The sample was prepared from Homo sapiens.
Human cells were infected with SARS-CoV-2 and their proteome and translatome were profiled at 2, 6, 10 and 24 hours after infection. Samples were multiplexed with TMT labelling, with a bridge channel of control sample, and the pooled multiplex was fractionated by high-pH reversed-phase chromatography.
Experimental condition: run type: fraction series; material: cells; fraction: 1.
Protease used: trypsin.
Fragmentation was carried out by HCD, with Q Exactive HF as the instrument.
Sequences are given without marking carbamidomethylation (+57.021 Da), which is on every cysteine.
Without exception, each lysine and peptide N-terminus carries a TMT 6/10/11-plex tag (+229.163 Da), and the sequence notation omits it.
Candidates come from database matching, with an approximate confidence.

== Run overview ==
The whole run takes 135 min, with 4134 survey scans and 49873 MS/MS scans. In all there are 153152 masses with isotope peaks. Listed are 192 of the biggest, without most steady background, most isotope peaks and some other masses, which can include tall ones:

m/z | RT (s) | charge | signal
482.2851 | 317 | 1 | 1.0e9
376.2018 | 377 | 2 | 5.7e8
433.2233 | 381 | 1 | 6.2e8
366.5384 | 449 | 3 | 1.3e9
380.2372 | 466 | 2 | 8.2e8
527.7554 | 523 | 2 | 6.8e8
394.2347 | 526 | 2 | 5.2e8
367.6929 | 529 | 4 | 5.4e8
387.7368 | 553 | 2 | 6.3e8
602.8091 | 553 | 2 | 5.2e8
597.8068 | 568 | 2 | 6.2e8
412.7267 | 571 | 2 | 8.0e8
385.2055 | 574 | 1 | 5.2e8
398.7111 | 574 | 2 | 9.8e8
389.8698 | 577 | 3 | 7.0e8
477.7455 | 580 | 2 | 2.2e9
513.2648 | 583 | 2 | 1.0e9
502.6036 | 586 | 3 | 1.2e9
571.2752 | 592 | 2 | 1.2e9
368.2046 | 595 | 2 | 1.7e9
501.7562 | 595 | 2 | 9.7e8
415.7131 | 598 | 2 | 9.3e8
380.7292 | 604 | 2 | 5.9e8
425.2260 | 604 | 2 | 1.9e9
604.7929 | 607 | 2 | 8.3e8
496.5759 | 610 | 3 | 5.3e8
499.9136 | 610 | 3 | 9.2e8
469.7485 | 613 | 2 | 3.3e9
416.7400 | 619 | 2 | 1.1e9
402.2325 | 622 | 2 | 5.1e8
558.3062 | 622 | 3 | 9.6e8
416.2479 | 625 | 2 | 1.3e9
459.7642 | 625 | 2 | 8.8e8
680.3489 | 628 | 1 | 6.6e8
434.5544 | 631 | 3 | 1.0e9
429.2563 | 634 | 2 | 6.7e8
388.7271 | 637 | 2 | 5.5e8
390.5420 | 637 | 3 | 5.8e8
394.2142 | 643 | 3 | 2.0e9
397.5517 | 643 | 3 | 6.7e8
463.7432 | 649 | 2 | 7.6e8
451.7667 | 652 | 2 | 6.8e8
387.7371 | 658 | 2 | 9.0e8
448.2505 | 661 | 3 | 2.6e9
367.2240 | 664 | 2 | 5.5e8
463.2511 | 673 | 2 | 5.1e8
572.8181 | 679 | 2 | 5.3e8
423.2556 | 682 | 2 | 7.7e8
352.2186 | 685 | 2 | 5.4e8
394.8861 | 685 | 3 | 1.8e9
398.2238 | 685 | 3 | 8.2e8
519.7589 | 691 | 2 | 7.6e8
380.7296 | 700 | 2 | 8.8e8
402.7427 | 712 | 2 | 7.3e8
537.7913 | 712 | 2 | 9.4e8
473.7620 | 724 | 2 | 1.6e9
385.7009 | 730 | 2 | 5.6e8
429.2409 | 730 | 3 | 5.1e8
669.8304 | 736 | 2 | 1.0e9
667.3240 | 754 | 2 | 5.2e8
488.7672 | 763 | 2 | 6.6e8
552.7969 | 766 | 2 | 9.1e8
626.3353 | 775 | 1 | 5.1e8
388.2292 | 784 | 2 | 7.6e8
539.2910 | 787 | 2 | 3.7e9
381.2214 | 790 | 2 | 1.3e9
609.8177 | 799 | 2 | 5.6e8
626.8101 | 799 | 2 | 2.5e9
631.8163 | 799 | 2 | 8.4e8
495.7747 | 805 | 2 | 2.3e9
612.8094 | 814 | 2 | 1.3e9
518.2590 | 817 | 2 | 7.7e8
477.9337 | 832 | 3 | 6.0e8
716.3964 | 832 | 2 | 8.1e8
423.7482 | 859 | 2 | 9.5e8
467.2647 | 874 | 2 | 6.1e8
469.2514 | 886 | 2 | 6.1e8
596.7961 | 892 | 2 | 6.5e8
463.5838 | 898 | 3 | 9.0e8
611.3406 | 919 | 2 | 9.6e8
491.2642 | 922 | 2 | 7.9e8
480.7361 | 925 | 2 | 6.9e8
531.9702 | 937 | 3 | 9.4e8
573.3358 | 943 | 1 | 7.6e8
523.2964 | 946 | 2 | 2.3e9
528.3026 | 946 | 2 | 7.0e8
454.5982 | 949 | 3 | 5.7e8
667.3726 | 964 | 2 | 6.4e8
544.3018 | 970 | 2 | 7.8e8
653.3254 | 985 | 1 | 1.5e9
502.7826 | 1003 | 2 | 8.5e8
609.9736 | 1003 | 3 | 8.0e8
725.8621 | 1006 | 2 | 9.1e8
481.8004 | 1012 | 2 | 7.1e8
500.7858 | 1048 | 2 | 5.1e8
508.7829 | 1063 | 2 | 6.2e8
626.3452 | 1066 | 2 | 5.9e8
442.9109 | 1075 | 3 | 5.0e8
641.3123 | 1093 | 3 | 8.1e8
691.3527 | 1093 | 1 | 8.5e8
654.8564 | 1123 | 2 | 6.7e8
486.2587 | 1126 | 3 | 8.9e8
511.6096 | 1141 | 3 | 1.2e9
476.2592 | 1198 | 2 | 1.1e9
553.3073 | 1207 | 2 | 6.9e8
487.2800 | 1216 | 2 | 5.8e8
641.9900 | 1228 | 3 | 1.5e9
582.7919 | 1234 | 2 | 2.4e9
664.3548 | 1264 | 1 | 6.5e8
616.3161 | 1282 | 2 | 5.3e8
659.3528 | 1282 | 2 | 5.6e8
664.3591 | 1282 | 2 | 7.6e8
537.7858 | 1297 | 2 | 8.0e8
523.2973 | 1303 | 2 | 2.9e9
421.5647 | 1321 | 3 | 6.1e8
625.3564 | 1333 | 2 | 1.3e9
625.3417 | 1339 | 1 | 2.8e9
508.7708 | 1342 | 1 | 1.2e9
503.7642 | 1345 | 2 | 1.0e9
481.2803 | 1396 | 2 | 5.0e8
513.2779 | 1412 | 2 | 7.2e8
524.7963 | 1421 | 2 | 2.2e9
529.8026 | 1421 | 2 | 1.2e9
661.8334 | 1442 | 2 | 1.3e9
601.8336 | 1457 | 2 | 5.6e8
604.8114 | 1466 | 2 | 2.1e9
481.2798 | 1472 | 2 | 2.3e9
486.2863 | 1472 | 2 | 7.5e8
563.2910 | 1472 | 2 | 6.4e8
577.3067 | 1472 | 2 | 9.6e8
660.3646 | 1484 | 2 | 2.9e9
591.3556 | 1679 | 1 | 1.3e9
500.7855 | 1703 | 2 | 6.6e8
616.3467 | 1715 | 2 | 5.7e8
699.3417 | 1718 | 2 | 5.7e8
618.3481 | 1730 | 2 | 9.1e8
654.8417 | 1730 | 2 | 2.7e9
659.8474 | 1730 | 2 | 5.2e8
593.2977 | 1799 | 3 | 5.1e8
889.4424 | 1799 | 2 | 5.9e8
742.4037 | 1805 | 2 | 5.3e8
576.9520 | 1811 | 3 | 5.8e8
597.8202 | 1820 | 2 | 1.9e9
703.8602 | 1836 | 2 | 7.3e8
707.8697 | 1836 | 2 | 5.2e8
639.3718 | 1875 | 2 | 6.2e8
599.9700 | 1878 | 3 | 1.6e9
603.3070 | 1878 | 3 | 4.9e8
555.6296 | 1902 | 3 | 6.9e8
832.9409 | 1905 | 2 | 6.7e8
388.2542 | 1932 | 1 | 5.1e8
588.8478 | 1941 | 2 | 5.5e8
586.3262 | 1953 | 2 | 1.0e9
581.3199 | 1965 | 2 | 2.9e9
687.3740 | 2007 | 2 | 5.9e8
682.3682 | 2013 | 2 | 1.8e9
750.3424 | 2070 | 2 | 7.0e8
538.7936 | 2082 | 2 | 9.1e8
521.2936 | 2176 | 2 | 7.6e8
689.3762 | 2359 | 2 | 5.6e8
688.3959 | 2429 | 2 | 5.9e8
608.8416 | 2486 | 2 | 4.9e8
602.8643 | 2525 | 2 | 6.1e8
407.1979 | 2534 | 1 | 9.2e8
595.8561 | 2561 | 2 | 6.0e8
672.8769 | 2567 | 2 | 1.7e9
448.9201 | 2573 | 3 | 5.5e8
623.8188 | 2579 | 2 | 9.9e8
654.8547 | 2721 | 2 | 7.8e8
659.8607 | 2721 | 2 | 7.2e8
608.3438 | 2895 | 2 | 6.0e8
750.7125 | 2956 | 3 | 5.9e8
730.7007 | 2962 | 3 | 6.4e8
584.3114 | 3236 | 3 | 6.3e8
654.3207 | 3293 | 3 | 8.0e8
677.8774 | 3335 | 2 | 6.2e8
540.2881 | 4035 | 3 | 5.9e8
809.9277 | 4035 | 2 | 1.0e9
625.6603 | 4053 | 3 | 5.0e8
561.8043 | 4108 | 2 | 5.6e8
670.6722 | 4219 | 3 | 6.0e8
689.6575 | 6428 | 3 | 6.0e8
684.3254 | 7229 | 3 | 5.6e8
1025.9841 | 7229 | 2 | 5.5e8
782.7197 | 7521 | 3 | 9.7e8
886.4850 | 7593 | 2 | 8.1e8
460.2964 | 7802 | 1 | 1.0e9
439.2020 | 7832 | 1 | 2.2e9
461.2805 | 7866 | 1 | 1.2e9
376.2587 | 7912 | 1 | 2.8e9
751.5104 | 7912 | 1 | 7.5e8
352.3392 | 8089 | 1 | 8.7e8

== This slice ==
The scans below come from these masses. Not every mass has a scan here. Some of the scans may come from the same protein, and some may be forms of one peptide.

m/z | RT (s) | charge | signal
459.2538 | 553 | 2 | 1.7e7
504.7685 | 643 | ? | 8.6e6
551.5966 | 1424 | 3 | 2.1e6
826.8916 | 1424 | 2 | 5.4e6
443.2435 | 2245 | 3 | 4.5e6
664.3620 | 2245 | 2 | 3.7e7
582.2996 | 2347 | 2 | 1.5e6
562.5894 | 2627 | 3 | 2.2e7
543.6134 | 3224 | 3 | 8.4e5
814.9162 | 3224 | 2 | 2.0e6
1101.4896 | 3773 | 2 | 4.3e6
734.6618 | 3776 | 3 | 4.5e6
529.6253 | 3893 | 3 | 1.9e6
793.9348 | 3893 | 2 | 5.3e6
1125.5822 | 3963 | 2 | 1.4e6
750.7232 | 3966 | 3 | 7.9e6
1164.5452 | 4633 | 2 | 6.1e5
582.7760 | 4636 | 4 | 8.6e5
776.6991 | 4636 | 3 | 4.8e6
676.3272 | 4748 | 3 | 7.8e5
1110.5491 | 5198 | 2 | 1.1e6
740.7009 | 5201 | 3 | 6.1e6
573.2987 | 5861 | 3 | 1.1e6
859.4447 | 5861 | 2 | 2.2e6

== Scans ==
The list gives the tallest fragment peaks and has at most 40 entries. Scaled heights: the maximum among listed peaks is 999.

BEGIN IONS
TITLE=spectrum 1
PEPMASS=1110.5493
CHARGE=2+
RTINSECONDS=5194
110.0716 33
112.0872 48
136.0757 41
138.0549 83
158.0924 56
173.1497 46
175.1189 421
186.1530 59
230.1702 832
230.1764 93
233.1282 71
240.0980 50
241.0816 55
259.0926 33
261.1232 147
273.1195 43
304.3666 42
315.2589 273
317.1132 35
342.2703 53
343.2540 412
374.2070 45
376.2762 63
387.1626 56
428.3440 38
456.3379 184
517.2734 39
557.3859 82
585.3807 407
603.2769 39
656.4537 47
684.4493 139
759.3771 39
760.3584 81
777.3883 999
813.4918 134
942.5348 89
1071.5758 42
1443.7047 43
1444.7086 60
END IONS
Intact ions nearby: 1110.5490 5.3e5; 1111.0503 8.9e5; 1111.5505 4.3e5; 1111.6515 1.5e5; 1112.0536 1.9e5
Best candidate: IIEVEEEQEDPYLNDR
Reliability: 99%
From: Fibulin-1 (FBLN1, P23142)
Assigned peaks: y1 at 175.1189, y4 at 517.2734, y6 at 777.3883, b1 at 343.2540, b2 at 456.3379, b3 at 585.3807, b4 at 684.4493, b5 at 813.4918, b6 at 942.5348, b7 at 1071.5758, b10 at 1443.7047, y1-NH3 at 158.0924, y2-NH3 at 273.1195, y3-NH3 at 387.1626, y6-H2O at 759.3771, y6-NH3 at 760.3584, a1 at 315.2589, a2 at 428.3440, a3 at 557.3859, a4 at 656.4537, internal-PY-CO at 233.1282, internal-EE-H2O at 241.0816, internal-EE at 259.0926, internal-PY at 261.1232, internal-PYL at 374.2070, internal-PYLND at 603.2769, imm(R-NH3) at 112.0872, imm(Y) at 136.0757, cleaved tag at 230.1702, b10 M+1 at 1444.7086

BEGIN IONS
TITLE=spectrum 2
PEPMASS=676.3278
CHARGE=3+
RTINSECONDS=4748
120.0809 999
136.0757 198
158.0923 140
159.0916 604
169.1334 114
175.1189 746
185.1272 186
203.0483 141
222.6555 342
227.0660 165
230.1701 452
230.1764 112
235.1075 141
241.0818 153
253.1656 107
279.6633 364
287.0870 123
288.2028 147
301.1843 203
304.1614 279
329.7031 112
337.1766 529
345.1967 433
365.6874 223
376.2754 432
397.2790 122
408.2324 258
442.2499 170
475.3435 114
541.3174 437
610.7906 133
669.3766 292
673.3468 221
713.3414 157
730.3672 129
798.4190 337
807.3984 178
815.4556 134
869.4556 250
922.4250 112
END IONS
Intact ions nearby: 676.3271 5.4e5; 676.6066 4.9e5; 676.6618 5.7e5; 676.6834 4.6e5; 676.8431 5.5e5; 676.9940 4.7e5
Best candidate: RGDDGIFDDNFIEER
Reliability: 99%
From: Sorting nexin-3 (SNX3, O60493)
Assigned peaks: y1 at 175.1189, y2 at 304.1614, y6 at 807.3984, y7 at 922.4250, b3(2+) at 279.6633, b4 at 673.3468, b4(2+) at 337.1766, b5 at 730.3672, b5(2+) at 365.6874, b9(2+) at 610.7906, y1-NH3 at 158.0923, b5-NH3 at 713.3414, imm(F) at 120.0809, cleaved tag at 230.1701

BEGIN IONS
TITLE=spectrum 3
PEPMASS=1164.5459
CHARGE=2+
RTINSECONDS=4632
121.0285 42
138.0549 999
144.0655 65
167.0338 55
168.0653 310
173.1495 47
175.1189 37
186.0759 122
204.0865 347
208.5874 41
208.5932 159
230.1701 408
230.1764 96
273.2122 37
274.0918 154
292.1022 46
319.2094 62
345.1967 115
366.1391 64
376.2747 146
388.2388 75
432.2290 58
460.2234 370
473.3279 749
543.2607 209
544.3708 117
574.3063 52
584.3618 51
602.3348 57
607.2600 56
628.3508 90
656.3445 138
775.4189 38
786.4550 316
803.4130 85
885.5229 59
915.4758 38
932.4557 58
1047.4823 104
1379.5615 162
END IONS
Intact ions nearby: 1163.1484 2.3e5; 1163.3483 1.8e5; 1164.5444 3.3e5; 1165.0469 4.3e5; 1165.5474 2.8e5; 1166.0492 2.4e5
Best candidate: DDM[+15.9949]IFEDCGDVPSEPK
Reliability: 90%
From: Sodium/potassium-transporting ATPase subunit beta-1 (ATP1B1, P05026)
Assigned peaks: y1 at 376.2747, y2 at 473.3279, y5 at 786.4550, y6 at 885.5229, b1 at 345.1967, b2 at 460.2234, b3 at 607.2600, y3-H2O at 584.3618, b3-CH4SO at 543.2607, b4-CH4SO at 656.3445, b5-CH4SO at 803.4130, b6-CH4SO at 932.4557, b7-CH4SO at 1047.4823, b10-CH4SO at 1379.5615, a2 at 432.2290, cleaved tag at 230.1701

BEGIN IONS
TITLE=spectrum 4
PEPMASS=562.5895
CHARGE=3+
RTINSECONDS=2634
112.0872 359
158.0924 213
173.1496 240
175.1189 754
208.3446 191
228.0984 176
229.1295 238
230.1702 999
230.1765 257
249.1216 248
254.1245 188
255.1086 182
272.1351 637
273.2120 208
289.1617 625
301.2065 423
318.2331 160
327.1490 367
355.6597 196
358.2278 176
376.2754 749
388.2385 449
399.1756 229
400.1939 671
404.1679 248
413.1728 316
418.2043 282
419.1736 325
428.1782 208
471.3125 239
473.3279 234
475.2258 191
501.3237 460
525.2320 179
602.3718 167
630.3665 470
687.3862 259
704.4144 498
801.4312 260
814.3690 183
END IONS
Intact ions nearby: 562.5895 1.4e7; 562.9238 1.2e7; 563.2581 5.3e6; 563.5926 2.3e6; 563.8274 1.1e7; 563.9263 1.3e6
Best candidate: unidentified

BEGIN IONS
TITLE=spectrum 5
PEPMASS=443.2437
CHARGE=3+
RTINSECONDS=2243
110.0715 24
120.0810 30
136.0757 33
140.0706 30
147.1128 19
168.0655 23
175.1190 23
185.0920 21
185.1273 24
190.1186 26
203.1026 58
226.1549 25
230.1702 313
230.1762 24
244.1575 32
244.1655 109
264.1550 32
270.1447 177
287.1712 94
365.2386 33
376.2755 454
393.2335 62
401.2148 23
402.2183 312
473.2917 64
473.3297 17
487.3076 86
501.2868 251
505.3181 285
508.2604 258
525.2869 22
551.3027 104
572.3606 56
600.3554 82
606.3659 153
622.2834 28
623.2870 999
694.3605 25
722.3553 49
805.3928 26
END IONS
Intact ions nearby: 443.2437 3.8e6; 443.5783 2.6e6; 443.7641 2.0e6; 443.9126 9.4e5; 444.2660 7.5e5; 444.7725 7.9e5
Best candidate: YDDVTEK
Reliability: 99%
From: B-cell receptor-associated protein 31 (BCAP31, P51572)
Assigned peaks: y1 at 376.2755, y2 at 505.3181, y3 at 606.3659, b1 at 393.2335, b2 at 508.2604, b3 at 623.2870, b4 at 722.3553, y2-H2O at 487.3076, y2-H2O(2+) at 244.1575, y5-NH3(2+) at 402.2183, b5-H2O at 805.3928, a1 at 365.2386, a4 at 694.3605, imm(Y) at 136.0757, cleaved tag at 230.1702

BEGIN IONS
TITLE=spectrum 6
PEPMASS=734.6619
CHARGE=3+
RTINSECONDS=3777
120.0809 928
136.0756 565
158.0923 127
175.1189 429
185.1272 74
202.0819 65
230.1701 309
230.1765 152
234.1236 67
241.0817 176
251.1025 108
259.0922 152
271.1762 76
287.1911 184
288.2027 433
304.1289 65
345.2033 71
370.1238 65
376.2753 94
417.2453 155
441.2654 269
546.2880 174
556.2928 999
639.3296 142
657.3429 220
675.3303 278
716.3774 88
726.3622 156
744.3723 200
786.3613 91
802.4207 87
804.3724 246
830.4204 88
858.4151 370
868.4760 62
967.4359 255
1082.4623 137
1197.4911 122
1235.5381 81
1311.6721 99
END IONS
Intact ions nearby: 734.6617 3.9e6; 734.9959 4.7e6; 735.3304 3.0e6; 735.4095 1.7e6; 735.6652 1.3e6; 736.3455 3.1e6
Best candidate: GPGDTSNFDDYEEEEIR
Reliability: 99%
From: cAMP-dependent protein kinase catalytic subunit alpha (PRKACA, P17612)
Assigned peaks: y1 at 175.1189, y2 at 288.2027, y3 at 417.2453, y4 at 546.2880, y5 at 675.3303, y6 at 804.3724, y7 at 967.4359, y8 at 1082.4623, y9 at 1197.4911, b1 at 287.1911, b3 at 441.2654, b4 at 556.2928, b5 at 657.3429, b6 at 744.3723, b7 at 858.4151, b10 at 1235.5381, y1-NH3 at 158.0923, y2-NH3 at 271.1762, y6-H2O at 786.3613, b5-H2O at 639.3296, b6-H2O at 726.3622, a6 at 716.3774, a7 at 830.4204, internal-SN at 202.0819, internal-EE-H2O at 241.0817, internal-EE at 259.0922, imm(F) at 120.0809, imm(Y) at 136.0756, cleaved tag at 230.1701

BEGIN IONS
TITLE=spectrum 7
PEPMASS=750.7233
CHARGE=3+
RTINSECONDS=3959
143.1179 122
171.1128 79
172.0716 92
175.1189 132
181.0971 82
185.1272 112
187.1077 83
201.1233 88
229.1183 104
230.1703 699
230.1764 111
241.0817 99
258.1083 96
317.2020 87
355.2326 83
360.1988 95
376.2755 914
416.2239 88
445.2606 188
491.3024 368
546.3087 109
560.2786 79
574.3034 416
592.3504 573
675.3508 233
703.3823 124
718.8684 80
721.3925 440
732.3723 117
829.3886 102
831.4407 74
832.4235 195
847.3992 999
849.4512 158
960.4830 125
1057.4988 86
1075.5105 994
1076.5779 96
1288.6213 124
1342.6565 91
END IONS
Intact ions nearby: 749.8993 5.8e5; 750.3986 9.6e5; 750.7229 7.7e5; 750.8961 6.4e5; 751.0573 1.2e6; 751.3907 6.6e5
Best candidate: SQETGDLDVGGLQETDK
Reliability: 99%
From: Fibulin-1 (FBLN1, P23142)
Assigned peaks: y1 at 376.2755, y2 at 491.3024, y3 at 592.3504, y4 at 721.3925, y5 at 849.4512, y8 at 1076.5779, b1 at 317.2020, b2 at 445.2606, b3 at 574.3034, b4 at 675.3508, b5 at 732.3723, b6 at 847.3992, b7 at 960.4830, b8 at 1075.5105, b11 at 1288.6213, y4-H2O at 703.3823, y5-H2O at 831.4407, y5-NH3 at 832.4235, y5-H2O(2+) at 416.2239, b6-H2O at 829.3886, b8-H2O at 1057.4988, a3 at 546.3087, internal-GL-CO at 143.1179, internal-GL at 171.1128, internal-DL-CO at 201.1233, internal-DL at 229.1183, internal-QE at 258.1083, cleaved tag at 230.1703

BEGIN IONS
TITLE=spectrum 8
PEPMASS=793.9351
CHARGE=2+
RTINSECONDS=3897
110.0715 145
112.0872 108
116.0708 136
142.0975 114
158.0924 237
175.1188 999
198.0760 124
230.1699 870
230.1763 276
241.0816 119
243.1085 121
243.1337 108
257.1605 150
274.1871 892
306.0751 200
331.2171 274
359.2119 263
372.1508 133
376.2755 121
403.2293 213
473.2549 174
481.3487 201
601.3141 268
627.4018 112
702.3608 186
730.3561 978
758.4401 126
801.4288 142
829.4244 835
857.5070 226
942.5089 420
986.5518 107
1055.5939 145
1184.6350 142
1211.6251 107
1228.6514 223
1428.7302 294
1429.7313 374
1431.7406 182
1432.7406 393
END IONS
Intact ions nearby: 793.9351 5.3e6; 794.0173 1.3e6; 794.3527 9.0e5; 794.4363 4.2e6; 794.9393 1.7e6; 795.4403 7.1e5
Best candidate: ENQEVILEEVR
Reliability: 99%
From: Sortilin-related receptor (SORL1, Q92673)
Assigned peaks: y1 at 175.1188, y2 at 274.1871, y3 at 403.2293, y6 at 758.4401, y7 at 857.5070, y8 at 986.5518, y10 at 1228.6514, b1 at 359.2119, b2 at 473.2549, b3 at 601.3141, b4 at 730.3561, b5 at 829.4244, b6 at 942.5089, b7 at 1055.5939, b8 at 1184.6350, y1-NH3 at 158.0924, y2-NH3 at 257.1605, y10-NH3 at 1211.6251, a1 at 331.2171, a4 at 702.3608, a5 at 801.4288, internal-NQ at 243.1085, internal-LE at 243.1337, internal-NQE at 372.1508, imm(R-NH3) at 112.0872, cleaved tag at 230.1699

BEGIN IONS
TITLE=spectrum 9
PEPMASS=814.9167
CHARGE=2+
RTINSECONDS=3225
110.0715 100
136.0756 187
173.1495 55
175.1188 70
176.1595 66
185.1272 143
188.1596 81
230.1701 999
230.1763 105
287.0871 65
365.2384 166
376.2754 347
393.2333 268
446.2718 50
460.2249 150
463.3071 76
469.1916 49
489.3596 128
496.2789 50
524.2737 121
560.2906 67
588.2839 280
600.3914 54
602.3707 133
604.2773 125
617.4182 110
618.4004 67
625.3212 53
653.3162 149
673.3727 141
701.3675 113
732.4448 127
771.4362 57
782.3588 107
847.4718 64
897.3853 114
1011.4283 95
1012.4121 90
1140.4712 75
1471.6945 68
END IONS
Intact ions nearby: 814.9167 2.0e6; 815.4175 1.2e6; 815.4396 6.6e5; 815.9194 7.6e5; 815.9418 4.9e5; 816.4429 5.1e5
Best candidate: YMEEN[+0.9840]DQLK
Reliability: 99%
From: B-cell receptor-associated protein 31 (BCAP31, P51572)
Assigned peaks: y1 at 376.2754, y2 at 489.3596, y3 at 617.4182, y4 at 732.4448, y5 at 847.4718, b1 at 393.2333, b2 at 524.2737, b3 at 653.3162, b4 at 782.3588, b5 at 897.3853, b6 at 1012.4121, b7 at 1140.4712, y3-NH3 at 600.3914, a1 at 365.2384, a2 at 496.2789, a3 at 625.3212, imm(Y) at 136.0756, cleaved tag at 230.1701

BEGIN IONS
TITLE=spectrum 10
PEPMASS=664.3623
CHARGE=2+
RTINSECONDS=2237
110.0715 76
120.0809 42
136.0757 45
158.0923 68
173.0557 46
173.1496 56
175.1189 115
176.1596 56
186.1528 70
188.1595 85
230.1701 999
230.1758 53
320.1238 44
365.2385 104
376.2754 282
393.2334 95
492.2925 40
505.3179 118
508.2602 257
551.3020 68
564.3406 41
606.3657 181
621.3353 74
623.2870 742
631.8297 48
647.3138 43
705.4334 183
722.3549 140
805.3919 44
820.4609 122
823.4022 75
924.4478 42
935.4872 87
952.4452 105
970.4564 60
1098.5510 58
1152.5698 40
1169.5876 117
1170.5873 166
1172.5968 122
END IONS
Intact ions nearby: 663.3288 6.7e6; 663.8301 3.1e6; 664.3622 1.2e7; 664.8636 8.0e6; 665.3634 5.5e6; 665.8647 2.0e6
Same neutral mass as scan 5, in a different charge state and at about the same time. The peaks in common include scan 5's b1, b2, b3, b4, y1, y2 and y3.
Best candidate: YDDVTEK
Reliability: 99%
From: B-cell receptor-associated protein 31 (BCAP31, P51572)
Assigned peaks: y1 at 376.2754, y2 at 505.3179, y3 at 606.3657, y4 at 705.4334, y5 at 820.4609, y6 at 935.4872, b1 at 393.2334, b2 at 508.2602, b3 at 623.2870, b4 at 722.3549, b5 at 823.4022, b6 at 952.4452, b5-H2O at 805.3919, a1 at 365.2385, a6 at 924.4478, imm(Y) at 136.0757, cleaved tag at 230.1701

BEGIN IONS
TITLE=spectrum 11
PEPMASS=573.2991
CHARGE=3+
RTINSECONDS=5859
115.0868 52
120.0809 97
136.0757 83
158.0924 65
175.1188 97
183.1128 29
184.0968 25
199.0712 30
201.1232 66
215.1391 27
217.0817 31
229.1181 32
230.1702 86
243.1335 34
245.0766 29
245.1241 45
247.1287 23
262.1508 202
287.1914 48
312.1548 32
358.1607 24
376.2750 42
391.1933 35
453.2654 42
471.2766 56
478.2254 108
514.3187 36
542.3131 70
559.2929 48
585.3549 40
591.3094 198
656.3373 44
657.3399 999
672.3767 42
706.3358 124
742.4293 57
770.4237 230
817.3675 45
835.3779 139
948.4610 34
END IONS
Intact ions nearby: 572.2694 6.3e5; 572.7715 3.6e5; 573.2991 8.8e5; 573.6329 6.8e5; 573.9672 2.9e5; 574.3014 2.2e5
Best candidate: GPSADLLEDLSESR
Reliability: 99%
From: Transcription factor GATA-6 (GATA6, Q92908)
Assigned peaks: y1 at 175.1188, y2 at 262.1508, y3 at 391.1933, y4 at 478.2254, y5 at 591.3094, y6 at 706.3358, y7 at 835.3779, y8 at 948.4610, b1 at 287.1914, b3 at 471.2766, b4 at 542.3131, b5 at 657.3399, b6 at 770.4237, y1-NH3 at 158.0924, y2-NH3 at 245.1241, y7-H2O at 817.3675, b3-H2O at 453.2654, a4 at 514.3187, a6 at 742.4293, internal-LS-H2O at 183.1128, internal-SE-H2O at 199.0712, internal-LS at 201.1232, internal-LE-CO at 215.1391, internal-SE at 217.0817, internal-DL at 229.1181, internal-LE at 243.1335, internal-ED at 245.0766, internal-LED at 358.1607, cleaved tag at 230.1702

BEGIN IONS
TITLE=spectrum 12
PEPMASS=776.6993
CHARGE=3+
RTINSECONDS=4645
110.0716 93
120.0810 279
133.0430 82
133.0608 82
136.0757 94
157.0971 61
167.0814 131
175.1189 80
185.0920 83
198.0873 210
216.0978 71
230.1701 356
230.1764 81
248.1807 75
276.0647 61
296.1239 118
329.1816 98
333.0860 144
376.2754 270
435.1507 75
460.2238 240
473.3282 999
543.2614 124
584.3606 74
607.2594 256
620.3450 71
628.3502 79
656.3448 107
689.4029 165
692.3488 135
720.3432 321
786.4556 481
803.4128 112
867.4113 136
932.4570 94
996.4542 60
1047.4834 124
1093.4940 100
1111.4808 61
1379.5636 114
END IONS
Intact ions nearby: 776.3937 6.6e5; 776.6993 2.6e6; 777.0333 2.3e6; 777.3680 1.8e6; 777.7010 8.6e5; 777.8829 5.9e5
Same neutral mass as scan 3, in a different charge state and at about the same time. The peaks in common include that scan's b2, b3, y1, y2 and y5.
Best candidate: DDM[+15.9949]IFEDCGDVPSEPK
Reliability: 99%
From: Sodium/potassium-transporting ATPase subunit beta-1 (ATP1B1, P05026)
Assigned peaks: y1 at 376.2754, y2 at 473.3282, y4 at 689.4029, y5 at 786.4556, b2 at 460.2238, b3 at 607.2594, b4 at 720.3432, b5 at 867.4113, b6 at 996.4542, b7 at 1111.4808, y3-H2O at 584.3606, b3-CH4SO at 543.2614, b4-CH4SO at 656.3448, b5-CH4SO at 803.4128, b6-CH4SO at 932.4570, b7-CH4SO at 1047.4834, b10-CH4SO at 1379.5636, a4 at 692.3488, internal-PS-CO at 157.0971, internal-PS-H2O at 167.0814, internal-PS at 185.0920, internal-DC at 276.0647, internal-DCG at 333.0860, imm(F) at 120.0810, imm(C(cam)) at 133.0430, cleaved tag at 230.1701

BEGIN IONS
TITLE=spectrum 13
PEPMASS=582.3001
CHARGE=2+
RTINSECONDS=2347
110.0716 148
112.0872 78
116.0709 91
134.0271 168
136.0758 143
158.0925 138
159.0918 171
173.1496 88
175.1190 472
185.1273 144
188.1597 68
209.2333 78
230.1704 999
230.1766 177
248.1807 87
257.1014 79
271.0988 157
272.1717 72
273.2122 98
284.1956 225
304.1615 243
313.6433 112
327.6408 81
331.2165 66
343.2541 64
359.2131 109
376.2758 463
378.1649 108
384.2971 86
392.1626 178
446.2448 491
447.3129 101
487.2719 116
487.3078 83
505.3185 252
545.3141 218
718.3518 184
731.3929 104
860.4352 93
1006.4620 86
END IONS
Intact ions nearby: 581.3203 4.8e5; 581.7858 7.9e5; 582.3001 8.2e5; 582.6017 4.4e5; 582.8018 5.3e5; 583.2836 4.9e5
Best candidate: TDVWEER
Reliability: 99%
From: Kelch-like protein 36 (KLHL36, Q8N4N3)
Assigned peaks: y1 at 175.1190, y2 at 304.1615, y5 at 718.3518, b1 at 331.2165, b2 at 446.2448, b3 at 545.3141, b4 at 731.3929, b5 at 860.4352, y1-NH3 at 158.0925, imm(R-NH3) at 112.0872, imm(W) at 159.0918, cleaved tag at 230.1704

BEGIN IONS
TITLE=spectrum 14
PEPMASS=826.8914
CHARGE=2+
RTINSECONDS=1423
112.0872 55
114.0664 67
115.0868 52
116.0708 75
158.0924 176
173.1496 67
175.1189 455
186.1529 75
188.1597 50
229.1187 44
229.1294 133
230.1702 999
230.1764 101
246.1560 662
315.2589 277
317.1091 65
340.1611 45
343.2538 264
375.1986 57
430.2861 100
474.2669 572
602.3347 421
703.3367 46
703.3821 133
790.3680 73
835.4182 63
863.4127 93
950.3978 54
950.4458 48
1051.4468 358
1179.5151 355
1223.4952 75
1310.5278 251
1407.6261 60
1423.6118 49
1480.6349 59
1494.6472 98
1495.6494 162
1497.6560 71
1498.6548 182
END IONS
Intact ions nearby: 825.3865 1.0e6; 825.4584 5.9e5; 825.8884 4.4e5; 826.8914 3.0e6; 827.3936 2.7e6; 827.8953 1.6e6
Best candidate: ISGDTCSGGDVEAR
Reliability: 99%
From: Sortilin-related receptor (SORL1, Q92673)
Assigned peaks: y1 at 175.1189, y2 at 246.1560, y3 at 375.1986, y4 at 474.2669, y7 at 703.3367, y8 at 790.3680, y9 at 950.3978, y10 at 1051.4468, y12 at 1223.4952, y13 at 1310.5278, b1 at 343.2538, b2 at 430.2861, b4 at 602.3347, b5 at 703.3821, b6 at 863.4127, b7 at 950.4458, b10 at 1179.5151, b12 at 1407.6261, y1-NH3 at 158.0924, y2-NH3 at 229.1294, a1 at 315.2589, a6 at 835.4182, internal-VE at 229.1187, internal-SGGD at 317.1091, imm(R-NH3) at 112.0872, cleaved tag at 230.1702

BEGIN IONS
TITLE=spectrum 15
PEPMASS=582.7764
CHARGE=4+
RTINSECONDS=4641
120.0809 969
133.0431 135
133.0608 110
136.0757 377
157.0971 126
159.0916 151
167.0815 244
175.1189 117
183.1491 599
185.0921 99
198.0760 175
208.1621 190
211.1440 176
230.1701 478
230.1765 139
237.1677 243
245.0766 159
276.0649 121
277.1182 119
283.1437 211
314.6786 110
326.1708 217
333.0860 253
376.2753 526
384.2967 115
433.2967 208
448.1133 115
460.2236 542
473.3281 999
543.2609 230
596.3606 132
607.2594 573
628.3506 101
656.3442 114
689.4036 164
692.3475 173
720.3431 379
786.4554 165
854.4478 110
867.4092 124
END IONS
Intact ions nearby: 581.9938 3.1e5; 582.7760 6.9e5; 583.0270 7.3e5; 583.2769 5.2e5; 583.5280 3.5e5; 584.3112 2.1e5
The same neutral mass as scan 12, in a different charge state and at about the same time. Recurring here: that scan's b2, b3, b4, b5, y1, y2, y4 and y5.
Best candidate: DDM[+15.9949]IFEDCGDVPSEPK
Reliability: 99%
From: Sodium/potassium-transporting ATPase subunit beta-1 (ATP1B1, P05026)
Assigned peaks: y1 at 376.2753, y2 at 473.3281, y2(2+) at 237.1677, y4 at 689.4036, y5 at 786.4554, b2 at 460.2236, b3 at 607.2594, b4 at 720.3431, b5 at 867.4092, b3-CH4SO at 543.2609, b4-CH4SO at 656.3442, a4 at 692.3475, internal-PS-CO at 157.0971, internal-PS-H2O at 167.0815, internal-PS at 185.0921, internal-ED at 245.0766, internal-DC at 276.0649, internal-FE at 277.1182, internal-DCG at 333.0860, internal-DCGD at 448.1133, imm(F) at 120.0809, imm(C(cam)) at 133.0431, cleaved tag at 230.1701

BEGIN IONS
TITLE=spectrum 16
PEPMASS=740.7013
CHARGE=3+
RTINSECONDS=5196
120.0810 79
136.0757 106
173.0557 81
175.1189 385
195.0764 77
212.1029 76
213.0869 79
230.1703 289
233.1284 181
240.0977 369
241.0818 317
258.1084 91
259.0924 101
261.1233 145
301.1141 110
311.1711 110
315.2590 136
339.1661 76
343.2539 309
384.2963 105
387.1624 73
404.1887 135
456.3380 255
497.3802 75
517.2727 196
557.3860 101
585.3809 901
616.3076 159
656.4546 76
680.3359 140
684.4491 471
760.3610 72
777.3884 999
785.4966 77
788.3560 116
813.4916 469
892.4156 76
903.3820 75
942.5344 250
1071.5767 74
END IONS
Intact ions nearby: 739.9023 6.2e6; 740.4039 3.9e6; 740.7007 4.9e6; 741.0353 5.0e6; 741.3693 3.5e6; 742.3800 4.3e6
Same neutral mass as scan 1, in a different charge state and at about the same time. Recurring here: scan 1's b3, b4, b5, b6, b7, y1, y4 and y6.
Best candidate: IIEVEEEQEDPYLNDR
Reliability: 99%
From: Fibulin-1 (FBLN1, P23142)
Assigned peaks: y1 at 175.1189, y3 at 404.1887, y4 at 517.2727, y5 at 680.3359, y6 at 777.3884, y7 at 892.4156, b1 at 343.2539, b2 at 456.3380, b3 at 585.3809, b4 at 684.4491, b5 at 813.4916, b6 at 942.5344, b7 at 1071.5767, y3-NH3 at 387.1624, y6-NH3 at 760.3610, a1 at 315.2590, a3 at 557.3860, a4 at 656.4546, a5 at 785.4966, internal-DP at 213.0869, internal-PY-CO at 233.1284, internal-EQ-H2O at 240.0977, internal-EE-H2O at 241.0818, internal-EQ at 258.1084, internal-EE at 259.0924, internal-PY at 261.1233, imm(Y) at 136.0757, cleaved tag at 230.1703

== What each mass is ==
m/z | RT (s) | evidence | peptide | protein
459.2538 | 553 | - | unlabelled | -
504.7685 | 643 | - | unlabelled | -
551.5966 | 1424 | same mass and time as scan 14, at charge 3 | ISGDTCSGGDVEAR | SORL1
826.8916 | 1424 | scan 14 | ISGDTCSGGDVEAR | SORL1
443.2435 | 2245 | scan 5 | YDDVTEK | BCAP31
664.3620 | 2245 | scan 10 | YDDVTEK | BCAP31
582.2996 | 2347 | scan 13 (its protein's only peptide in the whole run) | TDVWEER | KLHL36 (rests on one peptide)
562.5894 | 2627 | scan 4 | unlabelled | -
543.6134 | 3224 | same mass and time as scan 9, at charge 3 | YMEEN[+0.9840]DQLK | BCAP31
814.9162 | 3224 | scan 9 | YMEEN[+0.9840]DQLK | BCAP31
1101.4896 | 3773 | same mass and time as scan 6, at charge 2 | GPGDTSNFDDYEEEEIR | PRKACA
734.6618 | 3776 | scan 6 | GPGDTSNFDDYEEEEIR | PRKACA
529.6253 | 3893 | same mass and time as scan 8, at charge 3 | ENQEVILEEVR | SORL1
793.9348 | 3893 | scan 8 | ENQEVILEEVR | SORL1
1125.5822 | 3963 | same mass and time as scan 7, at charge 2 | SQETGDLDVGGLQETDK | FBLN1
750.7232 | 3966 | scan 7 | SQETGDLDVGGLQETDK | FBLN1
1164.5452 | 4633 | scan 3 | DDM[+15.9949]IFEDCGDVPSEPK | ATP1B1
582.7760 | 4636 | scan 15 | DDM[+15.9949]IFEDCGDVPSEPK | ATP1B1
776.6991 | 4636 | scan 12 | DDM[+15.9949]IFEDCGDVPSEPK | ATP1B1
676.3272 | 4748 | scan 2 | RGDDGIFDDNFIEER | SNX3
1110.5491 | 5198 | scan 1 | IIEVEEEQEDPYLNDR | FBLN1
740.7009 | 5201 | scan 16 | IIEVEEEQEDPYLNDR | FBLN1
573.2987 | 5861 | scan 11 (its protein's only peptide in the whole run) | GPSADLLEDLSESR | GATA6 (rests on one peptide)
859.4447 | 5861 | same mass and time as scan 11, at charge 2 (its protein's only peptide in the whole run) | GPSADLLEDLSESR | GATA6 (rests on one peptide)

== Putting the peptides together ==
- Scans 1, 7 and 16: 2 peptides of Fibulin-1 (FBLN1, P23142). These scans cover residues 147-179 of its 703 residues.
- Scans 5, 9 and 10: 2 peptides of B-cell receptor-associated protein 31 (BCAP31, P51572). These scans cover residues 73-79 and 150-158 of its 246 residues.
- Scans 8 and 14: 2 peptides of Sortilin-related receptor (SORL1, Q92673). These scans cover residues 288-298 and 731-744 of its 2214 residues.